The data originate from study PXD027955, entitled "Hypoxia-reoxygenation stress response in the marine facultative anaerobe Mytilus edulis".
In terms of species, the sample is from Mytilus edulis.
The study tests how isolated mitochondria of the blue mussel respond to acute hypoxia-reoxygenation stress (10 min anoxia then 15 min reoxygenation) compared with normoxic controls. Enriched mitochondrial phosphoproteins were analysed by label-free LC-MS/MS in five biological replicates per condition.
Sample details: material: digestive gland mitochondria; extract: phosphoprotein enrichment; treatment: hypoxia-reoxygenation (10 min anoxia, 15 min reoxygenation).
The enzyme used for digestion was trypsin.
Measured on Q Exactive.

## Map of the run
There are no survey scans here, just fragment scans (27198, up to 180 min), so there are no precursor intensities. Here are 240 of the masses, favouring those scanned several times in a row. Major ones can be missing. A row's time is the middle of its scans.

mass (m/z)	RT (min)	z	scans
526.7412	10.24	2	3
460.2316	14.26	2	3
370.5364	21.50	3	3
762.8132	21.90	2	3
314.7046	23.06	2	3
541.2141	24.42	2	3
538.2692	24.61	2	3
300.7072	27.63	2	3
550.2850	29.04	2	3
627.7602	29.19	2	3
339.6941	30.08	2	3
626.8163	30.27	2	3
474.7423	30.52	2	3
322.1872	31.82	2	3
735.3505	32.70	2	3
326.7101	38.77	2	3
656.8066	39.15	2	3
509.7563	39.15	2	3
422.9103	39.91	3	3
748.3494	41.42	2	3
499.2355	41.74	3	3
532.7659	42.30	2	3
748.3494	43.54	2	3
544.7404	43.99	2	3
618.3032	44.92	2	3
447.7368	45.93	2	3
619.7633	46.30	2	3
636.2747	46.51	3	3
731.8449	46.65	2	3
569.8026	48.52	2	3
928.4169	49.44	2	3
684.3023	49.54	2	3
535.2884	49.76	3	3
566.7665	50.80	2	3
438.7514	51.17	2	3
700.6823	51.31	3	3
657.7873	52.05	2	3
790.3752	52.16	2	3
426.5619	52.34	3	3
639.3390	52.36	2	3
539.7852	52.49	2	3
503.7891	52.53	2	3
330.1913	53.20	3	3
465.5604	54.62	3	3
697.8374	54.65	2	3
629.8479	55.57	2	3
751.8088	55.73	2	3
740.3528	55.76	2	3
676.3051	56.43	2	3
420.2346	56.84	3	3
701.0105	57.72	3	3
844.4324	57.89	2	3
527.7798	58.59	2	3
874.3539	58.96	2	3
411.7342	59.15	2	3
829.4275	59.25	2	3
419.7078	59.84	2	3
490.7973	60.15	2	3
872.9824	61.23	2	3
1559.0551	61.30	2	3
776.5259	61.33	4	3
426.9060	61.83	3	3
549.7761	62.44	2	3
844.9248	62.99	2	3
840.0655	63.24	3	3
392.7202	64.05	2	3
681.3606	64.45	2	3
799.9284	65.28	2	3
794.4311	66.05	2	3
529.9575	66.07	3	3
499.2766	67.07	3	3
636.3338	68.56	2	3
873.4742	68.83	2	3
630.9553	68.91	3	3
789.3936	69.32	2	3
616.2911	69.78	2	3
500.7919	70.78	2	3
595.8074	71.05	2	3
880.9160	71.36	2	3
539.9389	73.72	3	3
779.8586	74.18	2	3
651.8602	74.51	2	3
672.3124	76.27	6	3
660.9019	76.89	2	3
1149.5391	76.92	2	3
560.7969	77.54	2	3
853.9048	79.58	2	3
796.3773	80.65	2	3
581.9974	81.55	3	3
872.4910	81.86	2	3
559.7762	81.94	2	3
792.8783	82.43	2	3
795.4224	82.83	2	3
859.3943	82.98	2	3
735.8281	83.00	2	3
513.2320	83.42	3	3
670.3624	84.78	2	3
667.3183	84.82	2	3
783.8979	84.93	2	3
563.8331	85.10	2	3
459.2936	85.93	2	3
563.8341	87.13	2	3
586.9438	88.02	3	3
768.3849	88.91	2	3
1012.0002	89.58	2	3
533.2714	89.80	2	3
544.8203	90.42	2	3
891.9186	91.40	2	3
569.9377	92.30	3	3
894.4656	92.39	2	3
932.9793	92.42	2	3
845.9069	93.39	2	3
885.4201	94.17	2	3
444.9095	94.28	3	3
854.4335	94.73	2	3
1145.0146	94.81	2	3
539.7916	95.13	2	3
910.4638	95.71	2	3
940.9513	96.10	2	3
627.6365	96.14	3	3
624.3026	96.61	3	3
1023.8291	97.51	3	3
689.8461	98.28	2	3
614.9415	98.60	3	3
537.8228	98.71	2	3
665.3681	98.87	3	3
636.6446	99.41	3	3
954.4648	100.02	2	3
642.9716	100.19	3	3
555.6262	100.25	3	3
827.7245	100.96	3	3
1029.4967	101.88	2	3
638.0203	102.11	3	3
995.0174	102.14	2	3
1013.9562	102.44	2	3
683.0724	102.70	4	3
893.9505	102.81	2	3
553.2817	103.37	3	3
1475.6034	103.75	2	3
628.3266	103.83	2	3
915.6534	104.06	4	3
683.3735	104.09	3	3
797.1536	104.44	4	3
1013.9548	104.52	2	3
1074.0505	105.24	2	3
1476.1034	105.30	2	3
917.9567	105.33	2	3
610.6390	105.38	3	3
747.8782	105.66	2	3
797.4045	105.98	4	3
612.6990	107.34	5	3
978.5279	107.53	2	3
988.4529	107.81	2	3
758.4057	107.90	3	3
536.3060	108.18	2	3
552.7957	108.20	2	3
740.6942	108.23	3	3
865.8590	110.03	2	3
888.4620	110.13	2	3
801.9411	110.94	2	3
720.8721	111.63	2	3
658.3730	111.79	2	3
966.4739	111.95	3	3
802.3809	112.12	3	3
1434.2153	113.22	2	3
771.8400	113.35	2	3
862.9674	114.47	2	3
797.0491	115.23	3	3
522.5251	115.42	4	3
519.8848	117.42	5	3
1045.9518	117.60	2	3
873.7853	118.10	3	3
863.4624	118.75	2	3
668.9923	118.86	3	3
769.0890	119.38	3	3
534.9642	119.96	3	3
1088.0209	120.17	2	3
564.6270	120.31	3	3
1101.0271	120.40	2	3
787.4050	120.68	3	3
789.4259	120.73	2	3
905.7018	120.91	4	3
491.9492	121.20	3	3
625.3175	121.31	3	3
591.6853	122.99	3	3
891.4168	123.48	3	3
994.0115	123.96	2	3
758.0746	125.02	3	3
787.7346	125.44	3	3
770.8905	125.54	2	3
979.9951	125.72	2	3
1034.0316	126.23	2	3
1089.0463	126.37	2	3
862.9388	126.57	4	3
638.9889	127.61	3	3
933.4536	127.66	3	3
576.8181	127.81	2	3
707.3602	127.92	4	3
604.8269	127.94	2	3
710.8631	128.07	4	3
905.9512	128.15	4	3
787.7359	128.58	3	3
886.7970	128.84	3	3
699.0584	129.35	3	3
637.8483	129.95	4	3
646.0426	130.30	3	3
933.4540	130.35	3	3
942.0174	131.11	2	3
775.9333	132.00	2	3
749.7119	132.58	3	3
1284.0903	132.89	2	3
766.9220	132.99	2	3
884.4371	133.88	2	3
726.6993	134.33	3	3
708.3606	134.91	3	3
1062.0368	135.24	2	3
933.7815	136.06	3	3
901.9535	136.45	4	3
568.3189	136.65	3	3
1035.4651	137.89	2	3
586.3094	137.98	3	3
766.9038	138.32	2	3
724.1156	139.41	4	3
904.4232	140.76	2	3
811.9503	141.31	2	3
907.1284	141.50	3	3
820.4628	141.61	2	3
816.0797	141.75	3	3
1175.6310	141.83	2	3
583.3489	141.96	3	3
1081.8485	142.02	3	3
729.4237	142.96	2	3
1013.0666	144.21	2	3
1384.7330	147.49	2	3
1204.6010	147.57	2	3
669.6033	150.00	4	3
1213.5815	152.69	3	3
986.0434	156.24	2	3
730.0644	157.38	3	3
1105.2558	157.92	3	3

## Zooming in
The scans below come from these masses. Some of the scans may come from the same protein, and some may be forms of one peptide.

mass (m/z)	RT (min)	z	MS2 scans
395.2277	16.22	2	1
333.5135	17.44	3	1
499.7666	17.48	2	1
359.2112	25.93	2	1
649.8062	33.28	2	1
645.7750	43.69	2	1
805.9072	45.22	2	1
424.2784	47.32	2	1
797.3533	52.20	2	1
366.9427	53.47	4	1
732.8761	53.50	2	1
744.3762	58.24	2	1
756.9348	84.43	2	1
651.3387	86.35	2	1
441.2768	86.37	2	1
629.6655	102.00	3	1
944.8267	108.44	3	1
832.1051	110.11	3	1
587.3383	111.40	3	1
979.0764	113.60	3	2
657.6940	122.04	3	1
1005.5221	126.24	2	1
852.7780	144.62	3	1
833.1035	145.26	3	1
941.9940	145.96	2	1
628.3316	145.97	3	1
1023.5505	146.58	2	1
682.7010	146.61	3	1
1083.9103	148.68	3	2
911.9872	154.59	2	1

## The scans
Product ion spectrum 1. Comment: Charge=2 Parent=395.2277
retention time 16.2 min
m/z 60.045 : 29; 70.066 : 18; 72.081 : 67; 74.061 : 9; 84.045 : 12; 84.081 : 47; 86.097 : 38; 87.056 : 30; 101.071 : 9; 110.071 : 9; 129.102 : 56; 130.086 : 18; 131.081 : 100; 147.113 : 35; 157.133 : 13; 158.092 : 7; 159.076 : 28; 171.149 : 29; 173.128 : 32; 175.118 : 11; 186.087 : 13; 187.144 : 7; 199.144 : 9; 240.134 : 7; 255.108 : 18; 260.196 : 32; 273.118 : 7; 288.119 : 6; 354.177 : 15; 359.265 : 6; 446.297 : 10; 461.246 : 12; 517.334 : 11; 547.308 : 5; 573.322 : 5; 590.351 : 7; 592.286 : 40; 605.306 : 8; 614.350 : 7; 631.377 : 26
Candidate: SANASVLK
How sure: 0.99
From: Rho GTPase-activating protein 1,Rho GTPase-activating protein 68F,Rho GTPase-activating protein 8 (MEDL_4475, A0A8S3PZ14)
Ion assignments:
y1	147.113
y2	260.196
y3	359.265
y4	446.297
y5	517.334
y6	631.377
b2	159.076
b3	273.118
y1-H2O	129.102
y1-NH3	130.086
y6-NH3	614.350
b3-H2O	255.108
a1	60.045
a2	131.081
AN-CO internal	158.092
AN internal	186.087
imm(V)	72.081
imm(K-NH3)	84.081
imm(L/I)	86.097
imm(N)	87.056

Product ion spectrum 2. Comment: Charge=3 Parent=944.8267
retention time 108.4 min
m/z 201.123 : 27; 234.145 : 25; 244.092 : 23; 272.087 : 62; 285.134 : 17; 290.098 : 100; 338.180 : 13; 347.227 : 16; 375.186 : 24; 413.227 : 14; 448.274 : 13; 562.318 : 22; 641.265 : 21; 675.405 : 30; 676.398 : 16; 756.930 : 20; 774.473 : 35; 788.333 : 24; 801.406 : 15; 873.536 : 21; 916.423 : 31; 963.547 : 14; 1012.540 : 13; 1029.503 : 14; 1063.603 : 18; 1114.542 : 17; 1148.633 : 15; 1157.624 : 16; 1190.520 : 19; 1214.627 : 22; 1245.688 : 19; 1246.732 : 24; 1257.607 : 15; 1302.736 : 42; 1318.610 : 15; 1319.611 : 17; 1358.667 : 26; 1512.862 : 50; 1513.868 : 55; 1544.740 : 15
Candidate: SSDIN(+0.98)GMSLHFKPIGPSSTVVLNTLSK with an M+2 precursor
How sure: 0.90
From: Galectin (MEDL_20561, A0A8S3RA59)
Ion assignments:
y2	234.145
y3	347.227
y4	448.274
y5	562.318
y6	675.405
y7	774.473
y8	873.536
y11	1148.633
y12	1245.688
y13	1302.736
y15	1512.862
y15(2+)	756.930
y23(2+)	1214.627
b3	290.098
b11	1190.520
b12	1318.610
b3-H2O	272.087
SL internal	201.123
HF internal	285.134
SLH internal	338.180
SSTV internal	375.186
HFK internal	413.227
b12 M+1	1319.611
y15 M+1	1513.868

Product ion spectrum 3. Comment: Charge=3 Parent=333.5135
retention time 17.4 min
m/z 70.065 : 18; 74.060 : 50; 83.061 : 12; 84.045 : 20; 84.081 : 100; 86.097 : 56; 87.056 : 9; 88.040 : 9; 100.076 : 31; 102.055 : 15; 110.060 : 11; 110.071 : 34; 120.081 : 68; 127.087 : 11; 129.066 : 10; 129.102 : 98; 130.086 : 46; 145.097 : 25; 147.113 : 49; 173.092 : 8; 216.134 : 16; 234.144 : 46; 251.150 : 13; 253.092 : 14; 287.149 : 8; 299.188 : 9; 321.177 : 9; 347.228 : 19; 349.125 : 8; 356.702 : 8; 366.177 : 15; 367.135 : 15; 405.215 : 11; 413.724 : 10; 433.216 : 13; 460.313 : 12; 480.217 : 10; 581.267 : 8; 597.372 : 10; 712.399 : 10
Candidate: ATNDHLLSK
How sure: 0.99
From: Hydroxysteroid dehydrogenase-like protein 1,Very-long-chain 3-oxoacyl-CoA reductase,Very-long-chain 3-oxoacyl-CoA reductase-B,Inactive hydroxysteroid dehydrogenase-like protein 1 (MEDL_39692, A0A8S3T7W0)
Ion assignments:
y1	147.113
y1(2+)	74.060
y2	234.144
y3	347.228
y4	460.313
y5	597.372
y5(2+)	299.188
y6	712.399
y6(2+)	356.702
y7(2+)	413.724
b2	173.092
y1-H2O	129.102
y1-NH3	130.086
y2-H2O	216.134
y7-NH3(2+)	405.215
a2	145.097
HL internal	251.150
DH internal	253.092
DHL internal	366.177
NDH internal	367.135
NDHL internal	480.217
imm(K-NH3)	84.081
imm(L/I)	86.097
imm(N)	87.056
imm(D)	88.040
imm(H)	110.071

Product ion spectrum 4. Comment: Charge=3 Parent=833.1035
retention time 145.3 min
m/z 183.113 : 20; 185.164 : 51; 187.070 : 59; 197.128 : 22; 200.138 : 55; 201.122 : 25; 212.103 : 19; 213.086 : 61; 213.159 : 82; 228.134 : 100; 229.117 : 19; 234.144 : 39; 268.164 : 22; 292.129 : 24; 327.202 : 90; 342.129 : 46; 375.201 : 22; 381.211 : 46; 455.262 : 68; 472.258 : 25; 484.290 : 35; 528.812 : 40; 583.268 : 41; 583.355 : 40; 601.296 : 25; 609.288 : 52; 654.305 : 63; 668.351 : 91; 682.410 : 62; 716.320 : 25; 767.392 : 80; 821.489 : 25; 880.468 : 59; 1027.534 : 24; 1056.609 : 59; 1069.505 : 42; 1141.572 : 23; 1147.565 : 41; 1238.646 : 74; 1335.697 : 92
Candidate: NLVQVPGLPDEPPNFLIASDFSK
How sure: 0.99
From: HIP1 (MEDL_4598, A0A8S3Q318)
Ion assignments:
y2	234.144
y3	381.211
y5	583.268
y6	654.305
y7	767.392
y8	880.468
y9	1027.534
y10	1141.572
y11	1238.646
y12	1335.697
y12(2+)	668.351
b2	228.134
b3	327.202
b4	455.262
b8	821.489
y7-H2O(2+)	375.201
a2	200.138
LV-CO internal	185.164
VP internal	197.128
PN internal	212.103
PD internal	213.086
LV internal	213.159
PGL internal	268.164
PDE internal	342.129
PGLPDE internal	609.288

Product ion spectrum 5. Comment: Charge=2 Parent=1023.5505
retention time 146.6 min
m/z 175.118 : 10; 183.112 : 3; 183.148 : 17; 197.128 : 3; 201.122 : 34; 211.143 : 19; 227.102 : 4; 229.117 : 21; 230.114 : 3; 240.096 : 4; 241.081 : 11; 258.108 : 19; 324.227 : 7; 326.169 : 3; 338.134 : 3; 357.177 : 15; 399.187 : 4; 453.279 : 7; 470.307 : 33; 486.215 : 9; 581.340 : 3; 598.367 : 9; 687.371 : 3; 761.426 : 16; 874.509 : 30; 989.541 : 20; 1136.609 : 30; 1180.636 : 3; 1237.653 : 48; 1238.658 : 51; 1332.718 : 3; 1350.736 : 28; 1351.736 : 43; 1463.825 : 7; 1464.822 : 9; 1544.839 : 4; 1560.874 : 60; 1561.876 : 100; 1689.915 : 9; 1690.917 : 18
Candidate: DLQEPILTFDLYQPVVR
How sure: 0.99
From: Rho GTPase-activating protein 1,Rho GTPase-activating protein 68F,Rho GTPase-activating protein 8 (MEDL_4475, A0A8S3PZ14)
Ion assignments:
y1	175.118
y4	470.307
y5	598.367
y6	761.426
y7	874.509
y8	989.541
y9	1136.609
y10	1237.653
y11	1350.736
y12	1463.825
y13	1560.874
y14	1689.915
b2	229.117
b3	357.177
b4	486.215
y4-NH3	453.279
y5-NH3	581.340
y11-H2O	1332.718
a2	201.122
PI-CO internal	183.148
PV internal	197.128
PI internal	211.143
EP internal	227.102
QE-CO internal	230.114
QE-H2O internal	240.096
QE internal	258.108
PIL internal	324.227
PILTFD internal	687.371
y10 M+1	1238.658
y11 M+1	1351.736
y12 M+1	1464.822
y13 M+1	1561.876
y14 M+1	1690.917

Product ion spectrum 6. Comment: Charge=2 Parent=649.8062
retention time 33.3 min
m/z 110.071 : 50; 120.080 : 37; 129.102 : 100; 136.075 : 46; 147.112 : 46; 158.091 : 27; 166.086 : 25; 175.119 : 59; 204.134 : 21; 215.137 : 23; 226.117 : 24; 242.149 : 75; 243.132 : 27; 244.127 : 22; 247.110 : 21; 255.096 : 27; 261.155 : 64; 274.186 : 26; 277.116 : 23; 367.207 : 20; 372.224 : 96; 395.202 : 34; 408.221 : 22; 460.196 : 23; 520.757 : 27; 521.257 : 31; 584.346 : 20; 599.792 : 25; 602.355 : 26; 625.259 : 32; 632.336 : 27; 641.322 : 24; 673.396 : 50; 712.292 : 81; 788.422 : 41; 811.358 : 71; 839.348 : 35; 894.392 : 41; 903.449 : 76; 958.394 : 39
Candidate: GAIVM(+15.99)VSSGSC(+57.02)SK
How sure: 0.99
From: Hydroxysteroid dehydrogenase-like protein 1,Very-long-chain 3-oxoacyl-CoA reductase,Very-long-chain 3-oxoacyl-CoA reductase-B,Inactive hydroxysteroid dehydrogenase-like protein 1 (MEDL_39692, A0A8S3T7W0)
Ion assignments:
y1	147.112
y6	625.259
y7	712.292
y8	811.358
y9	958.394
b3	242.149
y1-H2O	129.102
y9-CH4SO	894.392

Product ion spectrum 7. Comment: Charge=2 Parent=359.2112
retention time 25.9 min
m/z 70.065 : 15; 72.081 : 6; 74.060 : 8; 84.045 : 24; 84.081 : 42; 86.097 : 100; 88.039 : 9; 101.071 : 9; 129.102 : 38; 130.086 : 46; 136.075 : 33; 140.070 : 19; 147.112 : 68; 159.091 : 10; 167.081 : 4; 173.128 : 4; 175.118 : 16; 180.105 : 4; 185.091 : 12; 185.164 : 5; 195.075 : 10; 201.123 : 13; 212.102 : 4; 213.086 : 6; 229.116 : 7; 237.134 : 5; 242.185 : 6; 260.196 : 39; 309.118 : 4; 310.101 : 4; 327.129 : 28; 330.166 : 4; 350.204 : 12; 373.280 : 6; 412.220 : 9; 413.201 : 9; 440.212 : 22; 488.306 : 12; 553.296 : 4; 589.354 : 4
Candidate: TDAGLLK
How sure: 0.15
Close rivals: SAADILK [0.15]; ESAGILK [0.15]; AASDLLK [0.10]
The evidence is split between these peptides.
Ion assignments, taking the likeliest candidate:
y1	147.112
y2	260.196
y3	373.280
y1-H2O	129.102
y1-NH3	130.086
y2-H2O	242.185
b4-H2O	327.129
b5-H2O	440.212
b6-H2O	553.296
a1	74.060
precursor-H2O(2+)	350.204
imm(K-NH3)	84.081
imm(L/I)	86.097
imm(D)	88.039

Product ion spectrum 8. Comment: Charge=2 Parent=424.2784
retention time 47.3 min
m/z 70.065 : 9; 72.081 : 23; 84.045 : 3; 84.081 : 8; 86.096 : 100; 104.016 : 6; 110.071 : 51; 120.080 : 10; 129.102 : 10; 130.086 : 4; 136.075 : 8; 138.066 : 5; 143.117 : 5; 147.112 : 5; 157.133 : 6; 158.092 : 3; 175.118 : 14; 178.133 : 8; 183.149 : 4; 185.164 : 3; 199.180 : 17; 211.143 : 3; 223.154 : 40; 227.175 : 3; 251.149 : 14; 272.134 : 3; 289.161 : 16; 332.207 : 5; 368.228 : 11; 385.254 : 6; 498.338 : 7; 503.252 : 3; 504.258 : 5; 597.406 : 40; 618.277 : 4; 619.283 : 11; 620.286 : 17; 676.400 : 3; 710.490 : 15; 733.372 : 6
Candidate: HIVLPIR
How sure: 0.99
From: Tumor protein p53-inducible protein 11 (MEDL_13101, A0A8S3QZE8)
Ion assignments:
y1	175.118
y3	385.254
y4	498.338
y5	597.406
y6	710.490
b2	251.149
y1-NH3	158.092
y3-NH3	368.228
b3-H2O	332.207
a2	223.154
LP-CO internal	183.149
LP internal	211.143
imm(P)	70.065
imm(V)	72.081
imm(L/I)	86.096
imm(H)	110.071

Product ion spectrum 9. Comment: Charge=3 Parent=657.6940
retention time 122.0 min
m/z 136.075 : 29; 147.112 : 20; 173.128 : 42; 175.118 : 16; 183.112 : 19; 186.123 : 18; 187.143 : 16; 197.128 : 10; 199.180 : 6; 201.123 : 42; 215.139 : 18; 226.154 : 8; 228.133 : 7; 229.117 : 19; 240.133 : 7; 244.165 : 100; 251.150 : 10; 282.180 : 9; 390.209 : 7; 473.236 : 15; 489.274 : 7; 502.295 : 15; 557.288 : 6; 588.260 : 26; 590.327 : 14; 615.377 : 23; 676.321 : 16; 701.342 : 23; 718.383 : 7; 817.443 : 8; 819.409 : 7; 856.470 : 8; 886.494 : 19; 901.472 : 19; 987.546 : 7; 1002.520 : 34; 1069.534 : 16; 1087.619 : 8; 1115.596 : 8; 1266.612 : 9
Candidate: VTVELGKEITSLLDNDPK
How sure: 0.99
From: PARP9 (MEDL_4745, A0A8S3PZ66)
Ion assignments:
y1	147.112
y2	244.165
y4	473.236
y5	588.260
y6	701.342
y8	901.472
y9	1002.520
y10	1115.596
b2	201.123
b8	856.470
y2-H2O	226.154
b2-H2O	183.112
b3-H2O	282.180
a2	173.128
GK internal	186.123
IT-CO internal	187.143
IT-H2O internal	197.128
IT internal	215.139
VE internal	229.117

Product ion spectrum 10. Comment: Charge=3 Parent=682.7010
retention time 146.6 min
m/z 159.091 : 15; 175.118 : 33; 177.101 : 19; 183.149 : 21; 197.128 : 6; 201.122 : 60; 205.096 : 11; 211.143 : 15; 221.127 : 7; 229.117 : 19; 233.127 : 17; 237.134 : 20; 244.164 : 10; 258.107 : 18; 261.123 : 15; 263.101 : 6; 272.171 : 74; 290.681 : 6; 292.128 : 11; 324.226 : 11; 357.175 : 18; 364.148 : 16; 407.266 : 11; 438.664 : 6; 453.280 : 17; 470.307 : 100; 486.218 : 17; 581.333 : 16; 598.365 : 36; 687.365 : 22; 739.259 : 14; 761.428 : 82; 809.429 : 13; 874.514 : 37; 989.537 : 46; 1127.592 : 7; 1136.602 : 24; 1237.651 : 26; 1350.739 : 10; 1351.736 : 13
The same neutral mass as scan 5, in a different charge state and at about the same time. The peaks in common include scan 5's y4, y5, y6, y7, y8, y9, y10 and y11.
Candidate: DLQEPILTFDLYQPVVR
How sure: 0.99
From: Rho GTPase-activating protein 1,Rho GTPase-activating protein 68F,Rho GTPase-activating protein 8 (MEDL_4475, A0A8S3PZ14)
Ion assignments:
y1	175.118
y4	470.307
y5	598.365
y6	761.428
y7	874.514
y8	989.537
y9	1136.602
y10	1237.651
y11	1350.739
b2	229.117
b3	357.175
b4	486.218
y4-NH3	453.280
y5-NH3	581.333
a2	201.122
PI-CO internal	183.149
PV internal	197.128
PI internal	211.143
QE internal	258.107
FD internal	263.101
YQ internal	292.128
PIL internal	324.226
TFD internal	364.148
PILTFD internal	687.365
y11 M+1	1351.736

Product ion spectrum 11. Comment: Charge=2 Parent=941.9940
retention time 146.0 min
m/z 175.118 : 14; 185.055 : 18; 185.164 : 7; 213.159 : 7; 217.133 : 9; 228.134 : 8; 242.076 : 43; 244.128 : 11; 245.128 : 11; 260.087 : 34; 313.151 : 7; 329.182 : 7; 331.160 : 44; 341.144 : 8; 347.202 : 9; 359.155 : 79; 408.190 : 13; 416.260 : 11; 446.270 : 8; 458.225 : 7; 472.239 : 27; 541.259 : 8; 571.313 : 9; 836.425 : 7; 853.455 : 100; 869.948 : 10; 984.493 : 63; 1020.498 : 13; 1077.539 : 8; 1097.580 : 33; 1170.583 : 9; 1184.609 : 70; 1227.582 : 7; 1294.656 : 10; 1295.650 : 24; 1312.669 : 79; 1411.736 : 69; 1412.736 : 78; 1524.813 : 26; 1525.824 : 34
Candidate: DSGVIVQSLMPFYVATR
How sure: 0.99
From: Hydroxysteroid dehydrogenase-like protein 1,Very-long-chain 3-oxoacyl-CoA reductase,Very-long-chain 3-oxoacyl-CoA reductase-B,Inactive hydroxysteroid dehydrogenase-like protein 1 (MEDL_39692, A0A8S3T7W0)
Ion assignments:
y1	175.118
y3	347.202
y4	446.270
y7	853.455
y8	984.493
y9	1097.580
y10	1184.609
y11	1312.669
y12	1411.736
y13	1524.813
b3	260.087
b4	359.155
b5	472.239
y7-NH3	836.425
y11-H2O	1294.656
y11-NH3	1295.650
b2-H2O	185.055
b3-H2O	242.076
b4-H2O	341.144
a4	331.160
VI-CO internal	185.164
VI internal	213.159
PF-CO internal	217.133
VQ internal	228.134
SGV internal	244.128
PF internal	245.128
QSL internal	329.182
PFY internal	408.190
y12 M+1	1412.736
y13 M+1	1525.824

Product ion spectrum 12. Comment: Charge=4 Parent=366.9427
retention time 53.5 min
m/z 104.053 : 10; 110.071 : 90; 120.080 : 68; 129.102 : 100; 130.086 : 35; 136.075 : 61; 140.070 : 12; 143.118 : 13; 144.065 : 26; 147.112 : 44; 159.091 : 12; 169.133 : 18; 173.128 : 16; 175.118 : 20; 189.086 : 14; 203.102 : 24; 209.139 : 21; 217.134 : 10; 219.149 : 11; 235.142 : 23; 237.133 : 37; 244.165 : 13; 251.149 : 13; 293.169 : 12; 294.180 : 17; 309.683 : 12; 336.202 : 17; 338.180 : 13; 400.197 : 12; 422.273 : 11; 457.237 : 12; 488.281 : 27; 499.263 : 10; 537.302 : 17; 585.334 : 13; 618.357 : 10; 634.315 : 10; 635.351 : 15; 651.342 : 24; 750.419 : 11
Candidate: DTVHVYVNDKFK
How sure: 0.99
From: Galectin (MEDL_20561, A0A8S3RA59)
Ion assignments:
y1	147.112
y2	294.180
y3	422.273
y4	537.302
y5	651.342
y6	750.419
y7(2+)	457.237
y1-H2O	129.102
y1-NH3	130.086
y5-NH3	634.315
a2	189.086
VH-CO internal	209.139
VH internal	237.133
VHV internal	336.202
TVH internal	338.180
HVY internal	400.197
VHVY internal	499.263
imm(H)	110.071
imm(F)	120.080
imm(Y)	136.075

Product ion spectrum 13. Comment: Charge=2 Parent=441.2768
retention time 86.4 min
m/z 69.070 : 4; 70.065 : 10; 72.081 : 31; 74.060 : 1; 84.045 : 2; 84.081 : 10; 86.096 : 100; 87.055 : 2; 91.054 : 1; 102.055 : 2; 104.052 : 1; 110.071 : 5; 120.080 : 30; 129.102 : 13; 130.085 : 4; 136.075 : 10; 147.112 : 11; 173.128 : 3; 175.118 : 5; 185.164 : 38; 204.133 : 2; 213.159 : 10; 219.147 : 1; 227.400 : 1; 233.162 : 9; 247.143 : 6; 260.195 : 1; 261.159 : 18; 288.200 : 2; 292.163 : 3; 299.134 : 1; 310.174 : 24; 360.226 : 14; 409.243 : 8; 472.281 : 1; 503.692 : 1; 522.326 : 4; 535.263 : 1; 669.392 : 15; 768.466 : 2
Candidate: IVFLVYK
How sure: 0.99
From: ADGRL1 (MEDL_64765, A0A8S3V5U5)
Ion assignments:
y1	147.112
y2	310.174
y3	409.243
y4	522.326
y5	669.392
y6	768.466
b2	213.159
b3	360.226
y1-H2O	129.102
y1-NH3	130.085
y2-H2O	292.163
a2	185.164
VF-CO internal	219.147
FL-CO internal	233.162
VF internal	247.143
FL internal	261.159
imm(V)	72.081
imm(K-NH3)	84.081
imm(L/I)	86.096
imm(F)	120.080
imm(Y)	136.075

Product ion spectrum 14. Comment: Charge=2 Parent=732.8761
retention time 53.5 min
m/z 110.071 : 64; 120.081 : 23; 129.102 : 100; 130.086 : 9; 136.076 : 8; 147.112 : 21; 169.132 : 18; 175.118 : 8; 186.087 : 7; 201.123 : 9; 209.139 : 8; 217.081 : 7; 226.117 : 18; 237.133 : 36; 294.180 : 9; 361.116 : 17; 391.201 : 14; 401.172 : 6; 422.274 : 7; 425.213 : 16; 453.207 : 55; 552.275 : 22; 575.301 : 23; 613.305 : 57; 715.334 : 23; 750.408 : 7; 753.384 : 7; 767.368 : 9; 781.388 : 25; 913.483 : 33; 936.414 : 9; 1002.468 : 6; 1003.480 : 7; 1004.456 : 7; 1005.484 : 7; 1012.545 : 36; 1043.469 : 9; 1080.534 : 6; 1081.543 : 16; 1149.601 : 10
The same neutral mass as scan 12, in a different charge state and at about the same time. The peaks in common include that scan's y1, y2, y3 and y6.
Candidate: DTVHVYVNDKFK
How sure: 0.99
From: Galectin (MEDL_20561, A0A8S3RA59)
Ion assignments:
y1	147.112
y2	294.180
y3	422.274
y6	750.408
y7	913.483
y8	1012.545
y9	1149.601
y9(2+)	575.301
b2	217.081
b4	453.207
b5	552.275
b6	715.334
b9	1043.469
y1-H2O	129.102
y1-NH3	130.086
a4	425.213
TV internal	201.123
VH-CO internal	209.139
VH internal	237.133
imm(H)	110.071
imm(F)	120.081
imm(Y)	136.076

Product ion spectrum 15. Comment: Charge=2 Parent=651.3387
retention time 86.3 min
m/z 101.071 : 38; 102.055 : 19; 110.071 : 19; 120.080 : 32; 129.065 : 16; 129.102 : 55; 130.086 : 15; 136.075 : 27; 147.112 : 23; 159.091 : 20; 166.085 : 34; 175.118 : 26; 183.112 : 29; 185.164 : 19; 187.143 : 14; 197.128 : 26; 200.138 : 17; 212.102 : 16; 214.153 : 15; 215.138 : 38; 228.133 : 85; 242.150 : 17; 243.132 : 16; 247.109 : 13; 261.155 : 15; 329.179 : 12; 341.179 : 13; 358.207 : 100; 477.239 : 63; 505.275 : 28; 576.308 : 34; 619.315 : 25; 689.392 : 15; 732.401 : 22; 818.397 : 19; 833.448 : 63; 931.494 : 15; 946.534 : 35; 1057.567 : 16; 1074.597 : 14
Candidate: IEQINEEWLK
How sure: 0.90
From: Uncharacterized protein (MEDL_55496, A0A8S3UHS6)
Ion assignments:
y1	147.112
y6	818.397
y7	931.494
b2	243.132
y1-H2O	129.102
y1-NH3	130.086
a2	215.138
imm(Q)	101.071
imm(E)	102.055
imm(W)	159.091
Probably co-isolated: GAVQITLNFPNK (2+, m/z 651.36): b2 129.065, b3 228.133, y2 261.155, y3 358.207, y4 505.275, y5 619.315, y6 732.401, y7 833.448, y8 946.534, y9 1074.597

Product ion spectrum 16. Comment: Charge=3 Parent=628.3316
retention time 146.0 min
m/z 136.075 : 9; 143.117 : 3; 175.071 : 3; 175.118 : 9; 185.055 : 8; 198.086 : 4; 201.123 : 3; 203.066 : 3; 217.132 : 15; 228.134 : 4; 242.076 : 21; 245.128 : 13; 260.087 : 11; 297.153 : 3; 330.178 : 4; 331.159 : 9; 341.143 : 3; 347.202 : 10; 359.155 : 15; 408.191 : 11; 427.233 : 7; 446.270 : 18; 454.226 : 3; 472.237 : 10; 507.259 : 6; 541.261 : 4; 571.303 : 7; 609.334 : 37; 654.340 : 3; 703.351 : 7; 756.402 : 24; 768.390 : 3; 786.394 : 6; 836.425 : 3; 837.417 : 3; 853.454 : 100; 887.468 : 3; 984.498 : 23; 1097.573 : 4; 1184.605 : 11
Same neutral mass as scan 11, in a different charge state and at about the same time. Recurring here: that scan's b5, y1, y3, y4, y7, y8, y9 and y10.
Candidate: DSGVIVQSLMPFYVATR
How sure: 0.99
From: Hydroxysteroid dehydrogenase-like protein 1,Very-long-chain 3-oxoacyl-CoA reductase,Very-long-chain 3-oxoacyl-CoA reductase-B,Inactive hydroxysteroid dehydrogenase-like protein 1 (MEDL_39692, A0A8S3T7W0)
Ion assignments:
y1	175.118
y3	347.202
y4	446.270
y5	609.334
y6	756.402
y7	853.454
y7(2+)	427.233
y8	984.498
y9	1097.573
y10	1184.605
b2	203.066
b3	260.087
b4	359.155
b5	472.237
b6	571.303
b8	786.394
y3-NH3	330.178
y7-NH3	836.425
b2-H2O	185.055
b3-H2O	242.076
b4-H2O	341.143
b5-H2O	454.226
b8-H2O	768.390
a2	175.071
a4	331.159
SL internal	201.123
PF-CO internal	217.132
VQ internal	228.134
PF internal	245.128
PFY internal	408.191
PFYV internal	507.259
imm(Y)	136.075

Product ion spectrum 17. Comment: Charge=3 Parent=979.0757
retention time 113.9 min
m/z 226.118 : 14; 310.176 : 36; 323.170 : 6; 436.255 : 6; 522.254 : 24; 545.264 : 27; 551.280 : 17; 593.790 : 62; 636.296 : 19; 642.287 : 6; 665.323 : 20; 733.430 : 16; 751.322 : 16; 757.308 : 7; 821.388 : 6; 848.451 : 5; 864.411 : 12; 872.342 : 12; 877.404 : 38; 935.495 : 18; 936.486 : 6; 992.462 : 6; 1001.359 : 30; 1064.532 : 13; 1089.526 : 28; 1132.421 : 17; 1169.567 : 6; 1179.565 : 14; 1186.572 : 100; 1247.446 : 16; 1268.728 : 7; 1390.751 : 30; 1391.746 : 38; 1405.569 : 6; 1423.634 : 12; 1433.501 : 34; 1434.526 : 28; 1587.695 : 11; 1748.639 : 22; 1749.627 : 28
Candidate: QSSDSHFNDPYAYDEDESDFNLLAR
How sure: 0.90
From: PARP9 (MEDL_4745, A0A8S3PZ66)
Ion assignments:
y6	733.430
y7	848.451
y8	935.495
y9	1064.532
y10	1179.565
y12	1423.634
b9-NH3	1001.359
Probably co-isolated: KPDDWDDEMDGEWEPPQIDNPDYK (3+, m/z 978.74): y2 310.176, y4 522.254, y5 636.296, b5 642.287, y6 751.322, b6 757.308, y7 864.411, b7 872.342, y8 992.462, b9 1132.421, y10 1186.572, b10 1247.446, b14 1748.639

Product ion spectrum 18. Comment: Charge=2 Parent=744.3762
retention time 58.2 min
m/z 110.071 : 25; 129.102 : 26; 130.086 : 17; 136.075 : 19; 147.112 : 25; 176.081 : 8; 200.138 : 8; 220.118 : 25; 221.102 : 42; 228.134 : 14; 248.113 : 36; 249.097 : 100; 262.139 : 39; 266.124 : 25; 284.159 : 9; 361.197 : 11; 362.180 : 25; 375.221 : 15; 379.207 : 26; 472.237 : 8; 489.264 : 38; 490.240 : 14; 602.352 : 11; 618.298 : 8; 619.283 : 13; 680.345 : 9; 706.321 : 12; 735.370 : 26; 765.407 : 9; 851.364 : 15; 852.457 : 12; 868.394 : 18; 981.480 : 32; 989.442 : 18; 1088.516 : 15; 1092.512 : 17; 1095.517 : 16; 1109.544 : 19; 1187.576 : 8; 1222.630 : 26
Candidate: QHLQESYINLDK
How sure: 0.99
From: ABI2 (MEDL_44648, A0A8S3TDQ9)
Ion assignments:
y1	147.112
y2	262.139
y3	375.221
y4	489.264
y5	602.352
y6	765.407
y8	981.480
y9	1109.544
y10	1222.630
y11(2+)	680.345
b2	266.124
b3	379.207
y1-H2O	129.102
y1-NH3	130.086
y4-NH3	472.237
y9-NH3	1092.512
b2-H2O	248.113
b2-NH3	249.097
b3-H2O	361.197
b4-NH3	490.240
b5-H2O	618.298
b5-NH3	619.283
b6-NH3	706.321
b7-H2O	868.394
b9-H2O	1095.517
precursor-H2O(2+)	735.370
IN-CO internal	200.138
IN internal	228.134
imm(H)	110.071
imm(Y)	136.075

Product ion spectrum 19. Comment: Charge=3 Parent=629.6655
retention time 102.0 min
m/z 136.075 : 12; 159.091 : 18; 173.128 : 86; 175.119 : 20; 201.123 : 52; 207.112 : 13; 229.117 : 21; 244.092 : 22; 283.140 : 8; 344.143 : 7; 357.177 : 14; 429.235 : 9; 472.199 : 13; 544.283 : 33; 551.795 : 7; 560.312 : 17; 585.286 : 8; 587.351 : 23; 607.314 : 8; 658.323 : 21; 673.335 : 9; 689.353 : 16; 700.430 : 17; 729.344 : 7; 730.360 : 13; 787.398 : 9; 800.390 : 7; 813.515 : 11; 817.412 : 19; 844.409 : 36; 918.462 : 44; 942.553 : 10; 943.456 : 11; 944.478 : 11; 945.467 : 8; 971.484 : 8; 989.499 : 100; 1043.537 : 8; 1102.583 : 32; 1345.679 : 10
Candidate: SLLDIDQIATQEAAKDR
How sure: 0.99
From: PARP9 (MEDL_4745, A0A8S3PZ66)
Ion assignments:
y1	175.119
y5	560.312
y6	689.353
y7	817.412
y8	918.462
y9	989.499
y10	1102.583
y10(2+)	551.795
y12	1345.679
y12(2+)	673.335
y14(2+)	787.398
b2	201.123
b4	429.235
y7-NH3	800.390
y9-H2O	971.484
y11-NH3(2+)	607.314
a2	173.128
LD internal	229.117
DQ internal	244.092
DID internal	344.143
IDQ internal	357.177
DIDQ internal	472.199

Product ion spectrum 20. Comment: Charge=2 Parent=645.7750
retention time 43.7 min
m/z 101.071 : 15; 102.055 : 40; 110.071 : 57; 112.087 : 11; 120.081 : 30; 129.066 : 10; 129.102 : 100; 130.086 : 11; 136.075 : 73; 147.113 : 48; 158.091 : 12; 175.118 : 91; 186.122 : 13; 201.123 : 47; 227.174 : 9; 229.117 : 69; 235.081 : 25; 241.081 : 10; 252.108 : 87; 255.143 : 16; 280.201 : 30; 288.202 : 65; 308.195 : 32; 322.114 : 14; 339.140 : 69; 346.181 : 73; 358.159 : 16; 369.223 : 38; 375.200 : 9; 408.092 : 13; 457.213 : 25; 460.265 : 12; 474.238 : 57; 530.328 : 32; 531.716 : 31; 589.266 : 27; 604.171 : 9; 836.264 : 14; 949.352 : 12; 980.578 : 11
Candidate: not identified

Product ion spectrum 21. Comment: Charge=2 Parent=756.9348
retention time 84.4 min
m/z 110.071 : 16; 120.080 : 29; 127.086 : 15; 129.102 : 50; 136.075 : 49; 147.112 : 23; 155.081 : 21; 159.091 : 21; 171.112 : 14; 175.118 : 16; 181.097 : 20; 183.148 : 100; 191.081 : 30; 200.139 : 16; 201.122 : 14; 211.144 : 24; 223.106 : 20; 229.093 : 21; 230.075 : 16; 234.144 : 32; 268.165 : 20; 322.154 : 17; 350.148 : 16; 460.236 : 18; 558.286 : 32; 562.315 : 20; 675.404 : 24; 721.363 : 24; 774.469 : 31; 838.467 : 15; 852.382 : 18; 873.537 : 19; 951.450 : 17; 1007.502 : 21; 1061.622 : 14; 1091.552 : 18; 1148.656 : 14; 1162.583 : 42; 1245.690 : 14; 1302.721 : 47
Candidate: PIGPSSTVVLNTLSK
How sure: 0.99
From: Galectin (MEDL_20561, A0A8S3RA59)
Ion assignments:
y1	147.112
y2	234.144
y5	562.315
y6	675.404
y7	774.469
y8	873.537
y10	1061.622
y11	1148.656
y12	1245.690
y13	1302.721
b2	211.144
b3	268.165
b9	838.467
y1-H2O	129.102
a2	183.148
GP-CO internal	127.086
GP internal	155.081
IG internal	171.112
TV internal	201.122

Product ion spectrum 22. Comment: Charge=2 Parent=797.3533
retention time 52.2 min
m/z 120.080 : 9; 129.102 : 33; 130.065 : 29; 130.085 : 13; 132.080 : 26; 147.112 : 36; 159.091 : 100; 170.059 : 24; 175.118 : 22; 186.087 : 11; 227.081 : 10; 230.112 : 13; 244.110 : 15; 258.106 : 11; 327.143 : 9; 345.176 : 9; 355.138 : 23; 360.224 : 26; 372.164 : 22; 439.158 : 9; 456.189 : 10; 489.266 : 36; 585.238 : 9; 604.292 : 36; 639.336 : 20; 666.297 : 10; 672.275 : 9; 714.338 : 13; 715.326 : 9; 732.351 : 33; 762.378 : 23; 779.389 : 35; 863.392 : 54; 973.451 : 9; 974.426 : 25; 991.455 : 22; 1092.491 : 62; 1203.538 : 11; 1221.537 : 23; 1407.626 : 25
Candidate: WGQETQMQDENVK with an M+1 precursor
How sure: 0.99
From: Galectin (MEDL_20561, A0A8S3RA59)
Ion assignments:
y1	147.112
y3	360.224
y4	489.266
y5	604.292
y6	732.351
y7	863.392
y8	991.455
y9	1092.491
y10	1221.537
b2	244.110
b3	372.164
y1-H2O	129.102
y1-NH3	130.085
y6-H2O	714.338
y6-NH3	715.326
y8-NH3	974.426
y10-H2O	1203.538
y11-H2O(2+)	666.297
b3-NH3	355.138
GQ internal	186.087
TQ internal	230.112
QE internal	258.106
imm(W)	159.091

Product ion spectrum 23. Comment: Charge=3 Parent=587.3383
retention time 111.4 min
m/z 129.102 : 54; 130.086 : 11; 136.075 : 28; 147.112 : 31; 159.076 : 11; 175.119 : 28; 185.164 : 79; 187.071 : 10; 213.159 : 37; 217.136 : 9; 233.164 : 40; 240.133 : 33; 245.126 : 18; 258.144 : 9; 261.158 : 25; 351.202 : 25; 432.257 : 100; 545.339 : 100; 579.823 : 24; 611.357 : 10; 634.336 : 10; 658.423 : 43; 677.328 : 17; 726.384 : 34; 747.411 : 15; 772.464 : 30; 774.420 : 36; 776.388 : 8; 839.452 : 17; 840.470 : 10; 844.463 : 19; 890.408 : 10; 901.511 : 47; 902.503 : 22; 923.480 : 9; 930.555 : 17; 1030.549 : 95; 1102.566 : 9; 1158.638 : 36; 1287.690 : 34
Candidate: IVFLEKEENILGLSR
How sure: 0.99
From: CPD (MEDL_19239, A0A8S3RDM3)
Ion assignments:
y1	175.119
y4	432.257
y5	545.339
y6	658.423
y7	772.464
y8	901.511
y9	1030.549
y10	1158.638
y10(2+)	579.823
y11	1287.690
y13(2+)	774.420
b2	213.159
b9	1102.566
y2-NH3	245.126
a2	185.164
FL-CO internal	233.164
EK-H2O internal	240.133
EK internal	258.144
FL internal	261.158

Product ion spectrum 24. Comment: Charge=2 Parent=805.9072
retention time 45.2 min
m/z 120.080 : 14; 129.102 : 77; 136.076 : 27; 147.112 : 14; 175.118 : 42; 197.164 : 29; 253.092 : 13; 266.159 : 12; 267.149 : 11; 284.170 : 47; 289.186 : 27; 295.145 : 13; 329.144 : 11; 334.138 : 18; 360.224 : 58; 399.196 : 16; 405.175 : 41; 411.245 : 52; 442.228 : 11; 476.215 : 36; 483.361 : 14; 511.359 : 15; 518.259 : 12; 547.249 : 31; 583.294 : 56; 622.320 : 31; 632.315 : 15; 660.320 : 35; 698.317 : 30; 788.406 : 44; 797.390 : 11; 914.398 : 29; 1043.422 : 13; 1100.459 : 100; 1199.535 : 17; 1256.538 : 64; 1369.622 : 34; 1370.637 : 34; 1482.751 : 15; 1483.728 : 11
Candidate: KLLGVGETDDGDVHR
How sure: 0.99
From: Tumor protein p53-inducible protein 11 (MEDL_13101, A0A8S3QZE8)
Ion assignments:
y1	175.118
y3	411.245
y5	583.294
y6	698.317
y8	914.398
y9	1043.422
y10	1100.459
y11	1199.535
y12	1256.538
y13	1369.622
b5	511.359
a5	483.361
precursor-NH3(2+)	797.390
y13 M+1	1370.637

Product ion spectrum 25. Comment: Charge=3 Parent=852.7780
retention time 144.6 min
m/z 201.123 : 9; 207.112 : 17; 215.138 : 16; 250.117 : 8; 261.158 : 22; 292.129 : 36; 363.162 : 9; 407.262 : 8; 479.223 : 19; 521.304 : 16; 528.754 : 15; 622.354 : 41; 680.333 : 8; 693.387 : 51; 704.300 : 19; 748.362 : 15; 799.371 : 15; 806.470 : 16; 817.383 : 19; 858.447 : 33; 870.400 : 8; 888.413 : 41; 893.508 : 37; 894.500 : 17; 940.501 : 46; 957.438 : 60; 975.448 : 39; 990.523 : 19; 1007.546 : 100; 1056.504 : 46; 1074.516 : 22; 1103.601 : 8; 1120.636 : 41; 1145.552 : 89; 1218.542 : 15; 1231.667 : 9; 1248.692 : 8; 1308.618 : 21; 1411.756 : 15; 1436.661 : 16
Candidate: NYTTHSLASVAYQINSLATNFLK
How sure: 0.99
From: ABI2 (MEDL_44648, A0A8S3TDQ9)
Ion assignments:
y3	407.262
y4	521.304
y4(2+)	261.158
y5	622.354
y6	693.387
y7	806.470
y8	893.508
y9	1007.546
y10	1120.636
y11	1248.692
y12	1411.756
b6	704.300
b7	817.383
b8	888.413
b9	975.448
b10	1074.516
b11	1145.552
b12	1308.618
b13	1436.661
y9-NH3	990.523
y10-NH3	1103.601
y11-NH3	1231.667
b7-H2O	799.371
b8-H2O	870.400
b9-H2O	957.438
b9-H2O(2+)	479.223
b10-H2O	1056.504
b10-H2O(2+)	528.754
a2	250.117
SL internal	201.123
YQ internal	292.129
AYQ internal	363.162

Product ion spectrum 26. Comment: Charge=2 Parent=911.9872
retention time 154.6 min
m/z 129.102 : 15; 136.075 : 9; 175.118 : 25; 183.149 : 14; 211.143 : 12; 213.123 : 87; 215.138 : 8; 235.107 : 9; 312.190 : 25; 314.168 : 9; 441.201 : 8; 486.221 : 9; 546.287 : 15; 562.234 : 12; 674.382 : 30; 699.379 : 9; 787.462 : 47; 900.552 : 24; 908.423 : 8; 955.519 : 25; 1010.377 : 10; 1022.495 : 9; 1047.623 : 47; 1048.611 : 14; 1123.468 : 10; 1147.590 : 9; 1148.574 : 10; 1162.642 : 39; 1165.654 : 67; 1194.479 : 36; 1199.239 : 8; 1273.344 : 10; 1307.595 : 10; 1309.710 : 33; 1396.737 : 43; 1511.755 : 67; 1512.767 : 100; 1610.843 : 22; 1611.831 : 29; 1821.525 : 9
Candidate: (+42.01)-AVVDSFDFLLKELER
How sure: 0.90
From: Hydroxysteroid dehydrogenase-like protein 1,Very-long-chain 3-oxoacyl-CoA reductase,Very-long-chain 3-oxoacyl-CoA reductase-B,Inactive hydroxysteroid dehydrogenase-like protein 1 (MEDL_39692, A0A8S3T7W0)
Ion assignments:
y1	175.118
y4	546.287
y5	674.382
y6	787.462
y7	900.552
y8	1047.623
y9	1162.642
y10	1309.710
y11	1396.737
y12	1511.755
y13	1610.843
b2	213.123
b3	312.190
SF internal	235.107
VVD internal	314.168
y12 M+1	1512.767

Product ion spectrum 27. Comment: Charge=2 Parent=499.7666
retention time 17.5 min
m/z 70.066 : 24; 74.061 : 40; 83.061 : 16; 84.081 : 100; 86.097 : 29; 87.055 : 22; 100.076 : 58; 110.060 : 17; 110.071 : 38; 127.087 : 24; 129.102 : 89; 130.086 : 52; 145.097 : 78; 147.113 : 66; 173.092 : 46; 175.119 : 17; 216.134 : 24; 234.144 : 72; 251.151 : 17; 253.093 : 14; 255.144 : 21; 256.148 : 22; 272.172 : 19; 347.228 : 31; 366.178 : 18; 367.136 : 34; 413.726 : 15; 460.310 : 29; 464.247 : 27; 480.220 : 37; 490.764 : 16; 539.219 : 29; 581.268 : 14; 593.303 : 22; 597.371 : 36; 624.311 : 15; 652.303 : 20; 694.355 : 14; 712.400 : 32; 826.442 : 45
The same neutral mass as scan 3, in a different charge state and at about the same time. The peaks in common include that scan's b2, y1, y2, y3, y4, y5, y6 and y7(2+).
Candidate: ATNDHLLSK
How sure: 0.99
From: Hydroxysteroid dehydrogenase-like protein 1,Very-long-chain 3-oxoacyl-CoA reductase,Very-long-chain 3-oxoacyl-CoA reductase-B,Inactive hydroxysteroid dehydrogenase-like protein 1 (MEDL_39692, A0A8S3T7W0)
Ion assignments:
y1	147.113
y2	234.144
y3	347.228
y4	460.310
y5	597.371
y6	712.400
y7	826.442
y7(2+)	413.726
y8(2+)	464.247
b2	173.092
b5	539.219
b6	652.303
y1-H2O	129.102
y1-NH3	130.086
y2-H2O	216.134
a2	145.097
a6	624.311
precursor-H2O(2+)	490.764
HL internal	251.151
DH internal	253.093
DHL internal	366.178
NDH internal	367.136
NDHL internal	480.220
imm(T)	74.061
imm(K-NH3)	84.081
imm(L/I)	86.097
imm(N)	87.055
imm(H)	110.071

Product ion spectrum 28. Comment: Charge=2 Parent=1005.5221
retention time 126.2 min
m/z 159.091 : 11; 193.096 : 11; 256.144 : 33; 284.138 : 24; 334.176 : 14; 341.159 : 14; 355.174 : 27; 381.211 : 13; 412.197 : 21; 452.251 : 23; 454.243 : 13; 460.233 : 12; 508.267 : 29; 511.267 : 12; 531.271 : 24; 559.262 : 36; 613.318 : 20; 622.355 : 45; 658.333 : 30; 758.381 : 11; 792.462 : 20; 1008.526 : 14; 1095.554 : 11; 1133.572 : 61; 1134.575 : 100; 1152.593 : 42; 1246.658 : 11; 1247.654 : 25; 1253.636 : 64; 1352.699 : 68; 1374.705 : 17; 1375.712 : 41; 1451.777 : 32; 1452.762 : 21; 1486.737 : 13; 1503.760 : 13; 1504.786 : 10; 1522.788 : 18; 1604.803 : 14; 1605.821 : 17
Candidate: FGPWAVVTGSSEGIGLAYAK
How sure: 0.99
From: Hydroxysteroid dehydrogenase-like protein 1,Very-long-chain 3-oxoacyl-CoA reductase,Very-long-chain 3-oxoacyl-CoA reductase-B,Inactive hydroxysteroid dehydrogenase-like protein 1 (MEDL_39692, A0A8S3T7W0)
Ion assignments:
y3	381.211
y4	452.251
y6	622.355
y8	792.462
y10	1008.526
y11	1095.554
y12	1152.593
y13	1253.636
y14	1352.699
y15	1451.777
y16	1522.788
b5	559.262
b6	658.333
y12-H2O	1134.575
y16-H2O	1504.786
b3-H2O	284.138
a5	531.271
GPW internal	341.159
PWA internal	355.174
GPWA internal	412.197
PWAV internal	454.243
imm(W)	159.091

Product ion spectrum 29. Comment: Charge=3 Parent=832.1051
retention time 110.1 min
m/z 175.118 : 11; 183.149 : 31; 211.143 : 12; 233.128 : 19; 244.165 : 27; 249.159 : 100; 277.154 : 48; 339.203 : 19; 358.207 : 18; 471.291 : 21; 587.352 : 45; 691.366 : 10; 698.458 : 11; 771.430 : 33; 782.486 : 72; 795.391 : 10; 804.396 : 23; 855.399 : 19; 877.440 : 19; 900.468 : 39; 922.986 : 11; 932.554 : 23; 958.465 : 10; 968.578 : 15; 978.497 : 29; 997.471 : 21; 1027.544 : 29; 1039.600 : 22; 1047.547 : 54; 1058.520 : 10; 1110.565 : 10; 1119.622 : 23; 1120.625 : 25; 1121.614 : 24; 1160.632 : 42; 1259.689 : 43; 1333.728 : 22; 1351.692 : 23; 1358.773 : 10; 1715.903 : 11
Candidate: IYYPLQGNDAVVLFEGEKVNPK with an M+1 precursor
How sure: 0.99
From: PARP9 (MEDL_4745, A0A8S3PZ66)
Ion assignments:
y2	244.165
y3	358.207
y7	771.430
y8	900.468
y9	1047.547
y10	1160.632
y11	1259.689
y12	1358.773
y16	1715.903
y19(2+)	1027.544
b2	277.154
a2	249.159
PL-CO internal	183.149
PL internal	211.143
PLQ internal	339.203

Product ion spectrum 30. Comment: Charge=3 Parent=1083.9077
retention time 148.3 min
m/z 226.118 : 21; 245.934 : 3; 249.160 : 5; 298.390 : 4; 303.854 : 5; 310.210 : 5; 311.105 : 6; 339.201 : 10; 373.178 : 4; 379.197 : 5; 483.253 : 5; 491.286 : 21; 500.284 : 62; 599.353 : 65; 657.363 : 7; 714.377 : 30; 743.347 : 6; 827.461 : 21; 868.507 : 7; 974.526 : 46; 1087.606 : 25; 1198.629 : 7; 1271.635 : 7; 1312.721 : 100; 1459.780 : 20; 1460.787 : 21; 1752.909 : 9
Candidate: DKEIGILVNNVGVM(+15.99)YEFPQLFLDVPVER
How sure: 0.90
From: Hydroxysteroid dehydrogenase-like protein 1,Very-long-chain 3-oxoacyl-CoA reductase,Very-long-chain 3-oxoacyl-CoA reductase-B,Inactive hydroxysteroid dehydrogenase-like protein 1 (MEDL_39692, A0A8S3T7W0)
Ion assignments:
y4	500.284
y5	599.353
y6	714.377
y7	827.461
y8	974.526
y9	1087.606
y11	1312.721
y12	1459.780
b3	373.178
b8	868.507
y4-NH3	483.253
y10-NH3	1198.629
b2-H2O	226.118
M(+15.99)Y internal	311.105
PQL internal	339.201
y12 M+1	1460.787

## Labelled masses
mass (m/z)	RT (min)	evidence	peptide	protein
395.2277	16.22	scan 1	SANASVLK	Rho GTPase-activating protein 1,Rho GTPase-activating protein 68F,Rho GTPase-activating protein 8 (A0A8S3PZ14)
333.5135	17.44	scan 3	ATNDHLLSK	Hydroxysteroid dehydrogenase-like protein 1,Very-long-chain 3-oxoacyl-CoA reductase,Very-long-chain 3-oxoacyl-CoA reductase-B,Inactive hydroxysteroid dehydrogenase-like protein 1 (A0A8S3T7W0)
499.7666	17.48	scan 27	ATNDHLLSK	Hydroxysteroid dehydrogenase-like protein 1,Very-long-chain 3-oxoacyl-CoA reductase,Very-long-chain 3-oxoacyl-CoA reductase-B,Inactive hydroxysteroid dehydrogenase-like protein 1 (A0A8S3T7W0)
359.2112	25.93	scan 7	TDAGLLK (only a guess)	-
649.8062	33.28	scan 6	GAIVM(+15.99)VSSGSC(+57.02)SK	Hydroxysteroid dehydrogenase-like protein 1,Very-long-chain 3-oxoacyl-CoA reductase,Very-long-chain 3-oxoacyl-CoA reductase-B,Inactive hydroxysteroid dehydrogenase-like protein 1 (A0A8S3T7W0)
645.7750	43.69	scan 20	not assigned	-
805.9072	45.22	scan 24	KLLGVGETDDGDVHR	Tumor protein p53-inducible protein 11 (A0A8S3QZE8)
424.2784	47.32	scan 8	HIVLPIR	Tumor protein p53-inducible protein 11 (A0A8S3QZE8)
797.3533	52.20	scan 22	WGQETQMQDENVK with an M+1 precursor	Galectin (A0A8S3RA59)
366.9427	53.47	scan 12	DTVHVYVNDKFK	Galectin (A0A8S3RA59)
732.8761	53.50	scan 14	DTVHVYVNDKFK	Galectin (A0A8S3RA59)
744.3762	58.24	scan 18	QHLQESYINLDK	ABI2 (A0A8S3TDQ9)
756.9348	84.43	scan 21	PIGPSSTVVLNTLSK	Galectin (A0A8S3RA59)
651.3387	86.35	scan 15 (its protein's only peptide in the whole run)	IEQINEEWLK	Uncharacterized protein (A0A8S3UHS6) (rests on one peptide)
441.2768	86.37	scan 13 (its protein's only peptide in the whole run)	IVFLVYK	ADGRL1 (A0A8S3V5U5) (rests on one peptide)
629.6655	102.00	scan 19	SLLDIDQIATQEAAKDR	PARP9 (A0A8S3PZ66)
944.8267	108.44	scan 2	SSDIN(+0.98)GMSLHFKPIGPSSTVVLNTLSK with an M+2 precursor	Galectin (A0A8S3RA59)
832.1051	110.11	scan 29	IYYPLQGNDAVVLFEGEKVNPK with an M+1 precursor	PARP9 (A0A8S3PZ66)
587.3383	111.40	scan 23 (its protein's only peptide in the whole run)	IVFLEKEENILGLSR	CPD (A0A8S3RDM3) (rests on one peptide)
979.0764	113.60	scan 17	QSSDSHFNDPYAYDEDESDFNLLAR	PARP9 (A0A8S3PZ66)
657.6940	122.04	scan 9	VTVELGKEITSLLDNDPK	PARP9 (A0A8S3PZ66)
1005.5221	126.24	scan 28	FGPWAVVTGSSEGIGLAYAK	Hydroxysteroid dehydrogenase-like protein 1,Very-long-chain 3-oxoacyl-CoA reductase,Very-long-chain 3-oxoacyl-CoA reductase-B,Inactive hydroxysteroid dehydrogenase-like protein 1 (A0A8S3T7W0)
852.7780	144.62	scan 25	NYTTHSLASVAYQINSLATNFLK	ABI2 (A0A8S3TDQ9)
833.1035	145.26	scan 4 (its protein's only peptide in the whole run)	NLVQVPGLPDEPPNFLIASDFSK	HIP1 (A0A8S3Q318) (rests on one peptide)
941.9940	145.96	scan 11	DSGVIVQSLMPFYVATR	Hydroxysteroid dehydrogenase-like protein 1,Very-long-chain 3-oxoacyl-CoA reductase,Very-long-chain 3-oxoacyl-CoA reductase-B,Inactive hydroxysteroid dehydrogenase-like protein 1 (A0A8S3T7W0)
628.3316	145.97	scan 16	DSGVIVQSLMPFYVATR	Hydroxysteroid dehydrogenase-like protein 1,Very-long-chain 3-oxoacyl-CoA reductase,Very-long-chain 3-oxoacyl-CoA reductase-B,Inactive hydroxysteroid dehydrogenase-like protein 1 (A0A8S3T7W0)
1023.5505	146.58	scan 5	DLQEPILTFDLYQPVVR	Rho GTPase-activating protein 1,Rho GTPase-activating protein 68F,Rho GTPase-activating protein 8 (A0A8S3PZ14)
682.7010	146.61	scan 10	DLQEPILTFDLYQPVVR	Rho GTPase-activating protein 1,Rho GTPase-activating protein 68F,Rho GTPase-activating protein 8 (A0A8S3PZ14)
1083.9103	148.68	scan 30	DKEIGILVNNVGVM(+15.99)YEFPQLFLDVPVER	Hydroxysteroid dehydrogenase-like protein 1,Very-long-chain 3-oxoacyl-CoA reductase,Very-long-chain 3-oxoacyl-CoA reductase-B,Inactive hydroxysteroid dehydrogenase-like protein 1 (A0A8S3T7W0)
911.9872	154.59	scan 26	(+42.01)-AVVDSFDFLLKELER	Hydroxysteroid dehydrogenase-like protein 1,Very-long-chain 3-oxoacyl-CoA reductase,Very-long-chain 3-oxoacyl-CoA reductase-B,Inactive hydroxysteroid dehydrogenase-like protein 1 (A0A8S3T7W0)

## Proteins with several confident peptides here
- Scans 1, 5 and 10: 2 peptides of Rho GTPase-activating protein 1,Rho GTPase-activating protein 68F,Rho GTPase-activating protein 8 (MEDL_4475, A0A8S3PZ14). These scans cover residues 162-169 and 202-218 of its 311 residues.
- Scans 2, 12, 14, 21 and 22: 4 peptides of Galectin (MEDL_20561, A0A8S3RA59). These scans cover residues 75-101, 104-116 and 134-145 of its 172 residues.
- Scans 3, 6, 11, 16, 26, 27, 28 and 30: 6 peptides of Hydroxysteroid dehydrogenase-like protein 1,Very-long-chain 3-oxoacyl-CoA reductase,Very-long-chain 3-oxoacyl-CoA reductase-B,Inactive hydroxysteroid dehydrogenase-like protein 1 (MEDL_39692, A0A8S3T7W0). These scans cover residues 2-16, 47-55, 66-85, 142-169, 236-248 and 276-292 of its 386 residues.
- Scans 8 and 24: 2 peptides of Tumor protein p53-inducible protein 11 (MEDL_13101, A0A8S3QZE8). These scans cover residues 28-42 and 101-107 of its 155 residues.
- Scans 9, 17, 19 and 29: 4 peptides of PARP9 (MEDL_4745, A0A8S3PZ66). These scans cover residues 38-59, 85-102, 210-234 and 457-473 of its 806 residues.
- Scans 18 and 25: 2 peptides of ABI2 (MEDL_44648, A0A8S3TDQ9). These scans cover residues 17-28 and 52-74 of its 433 residues.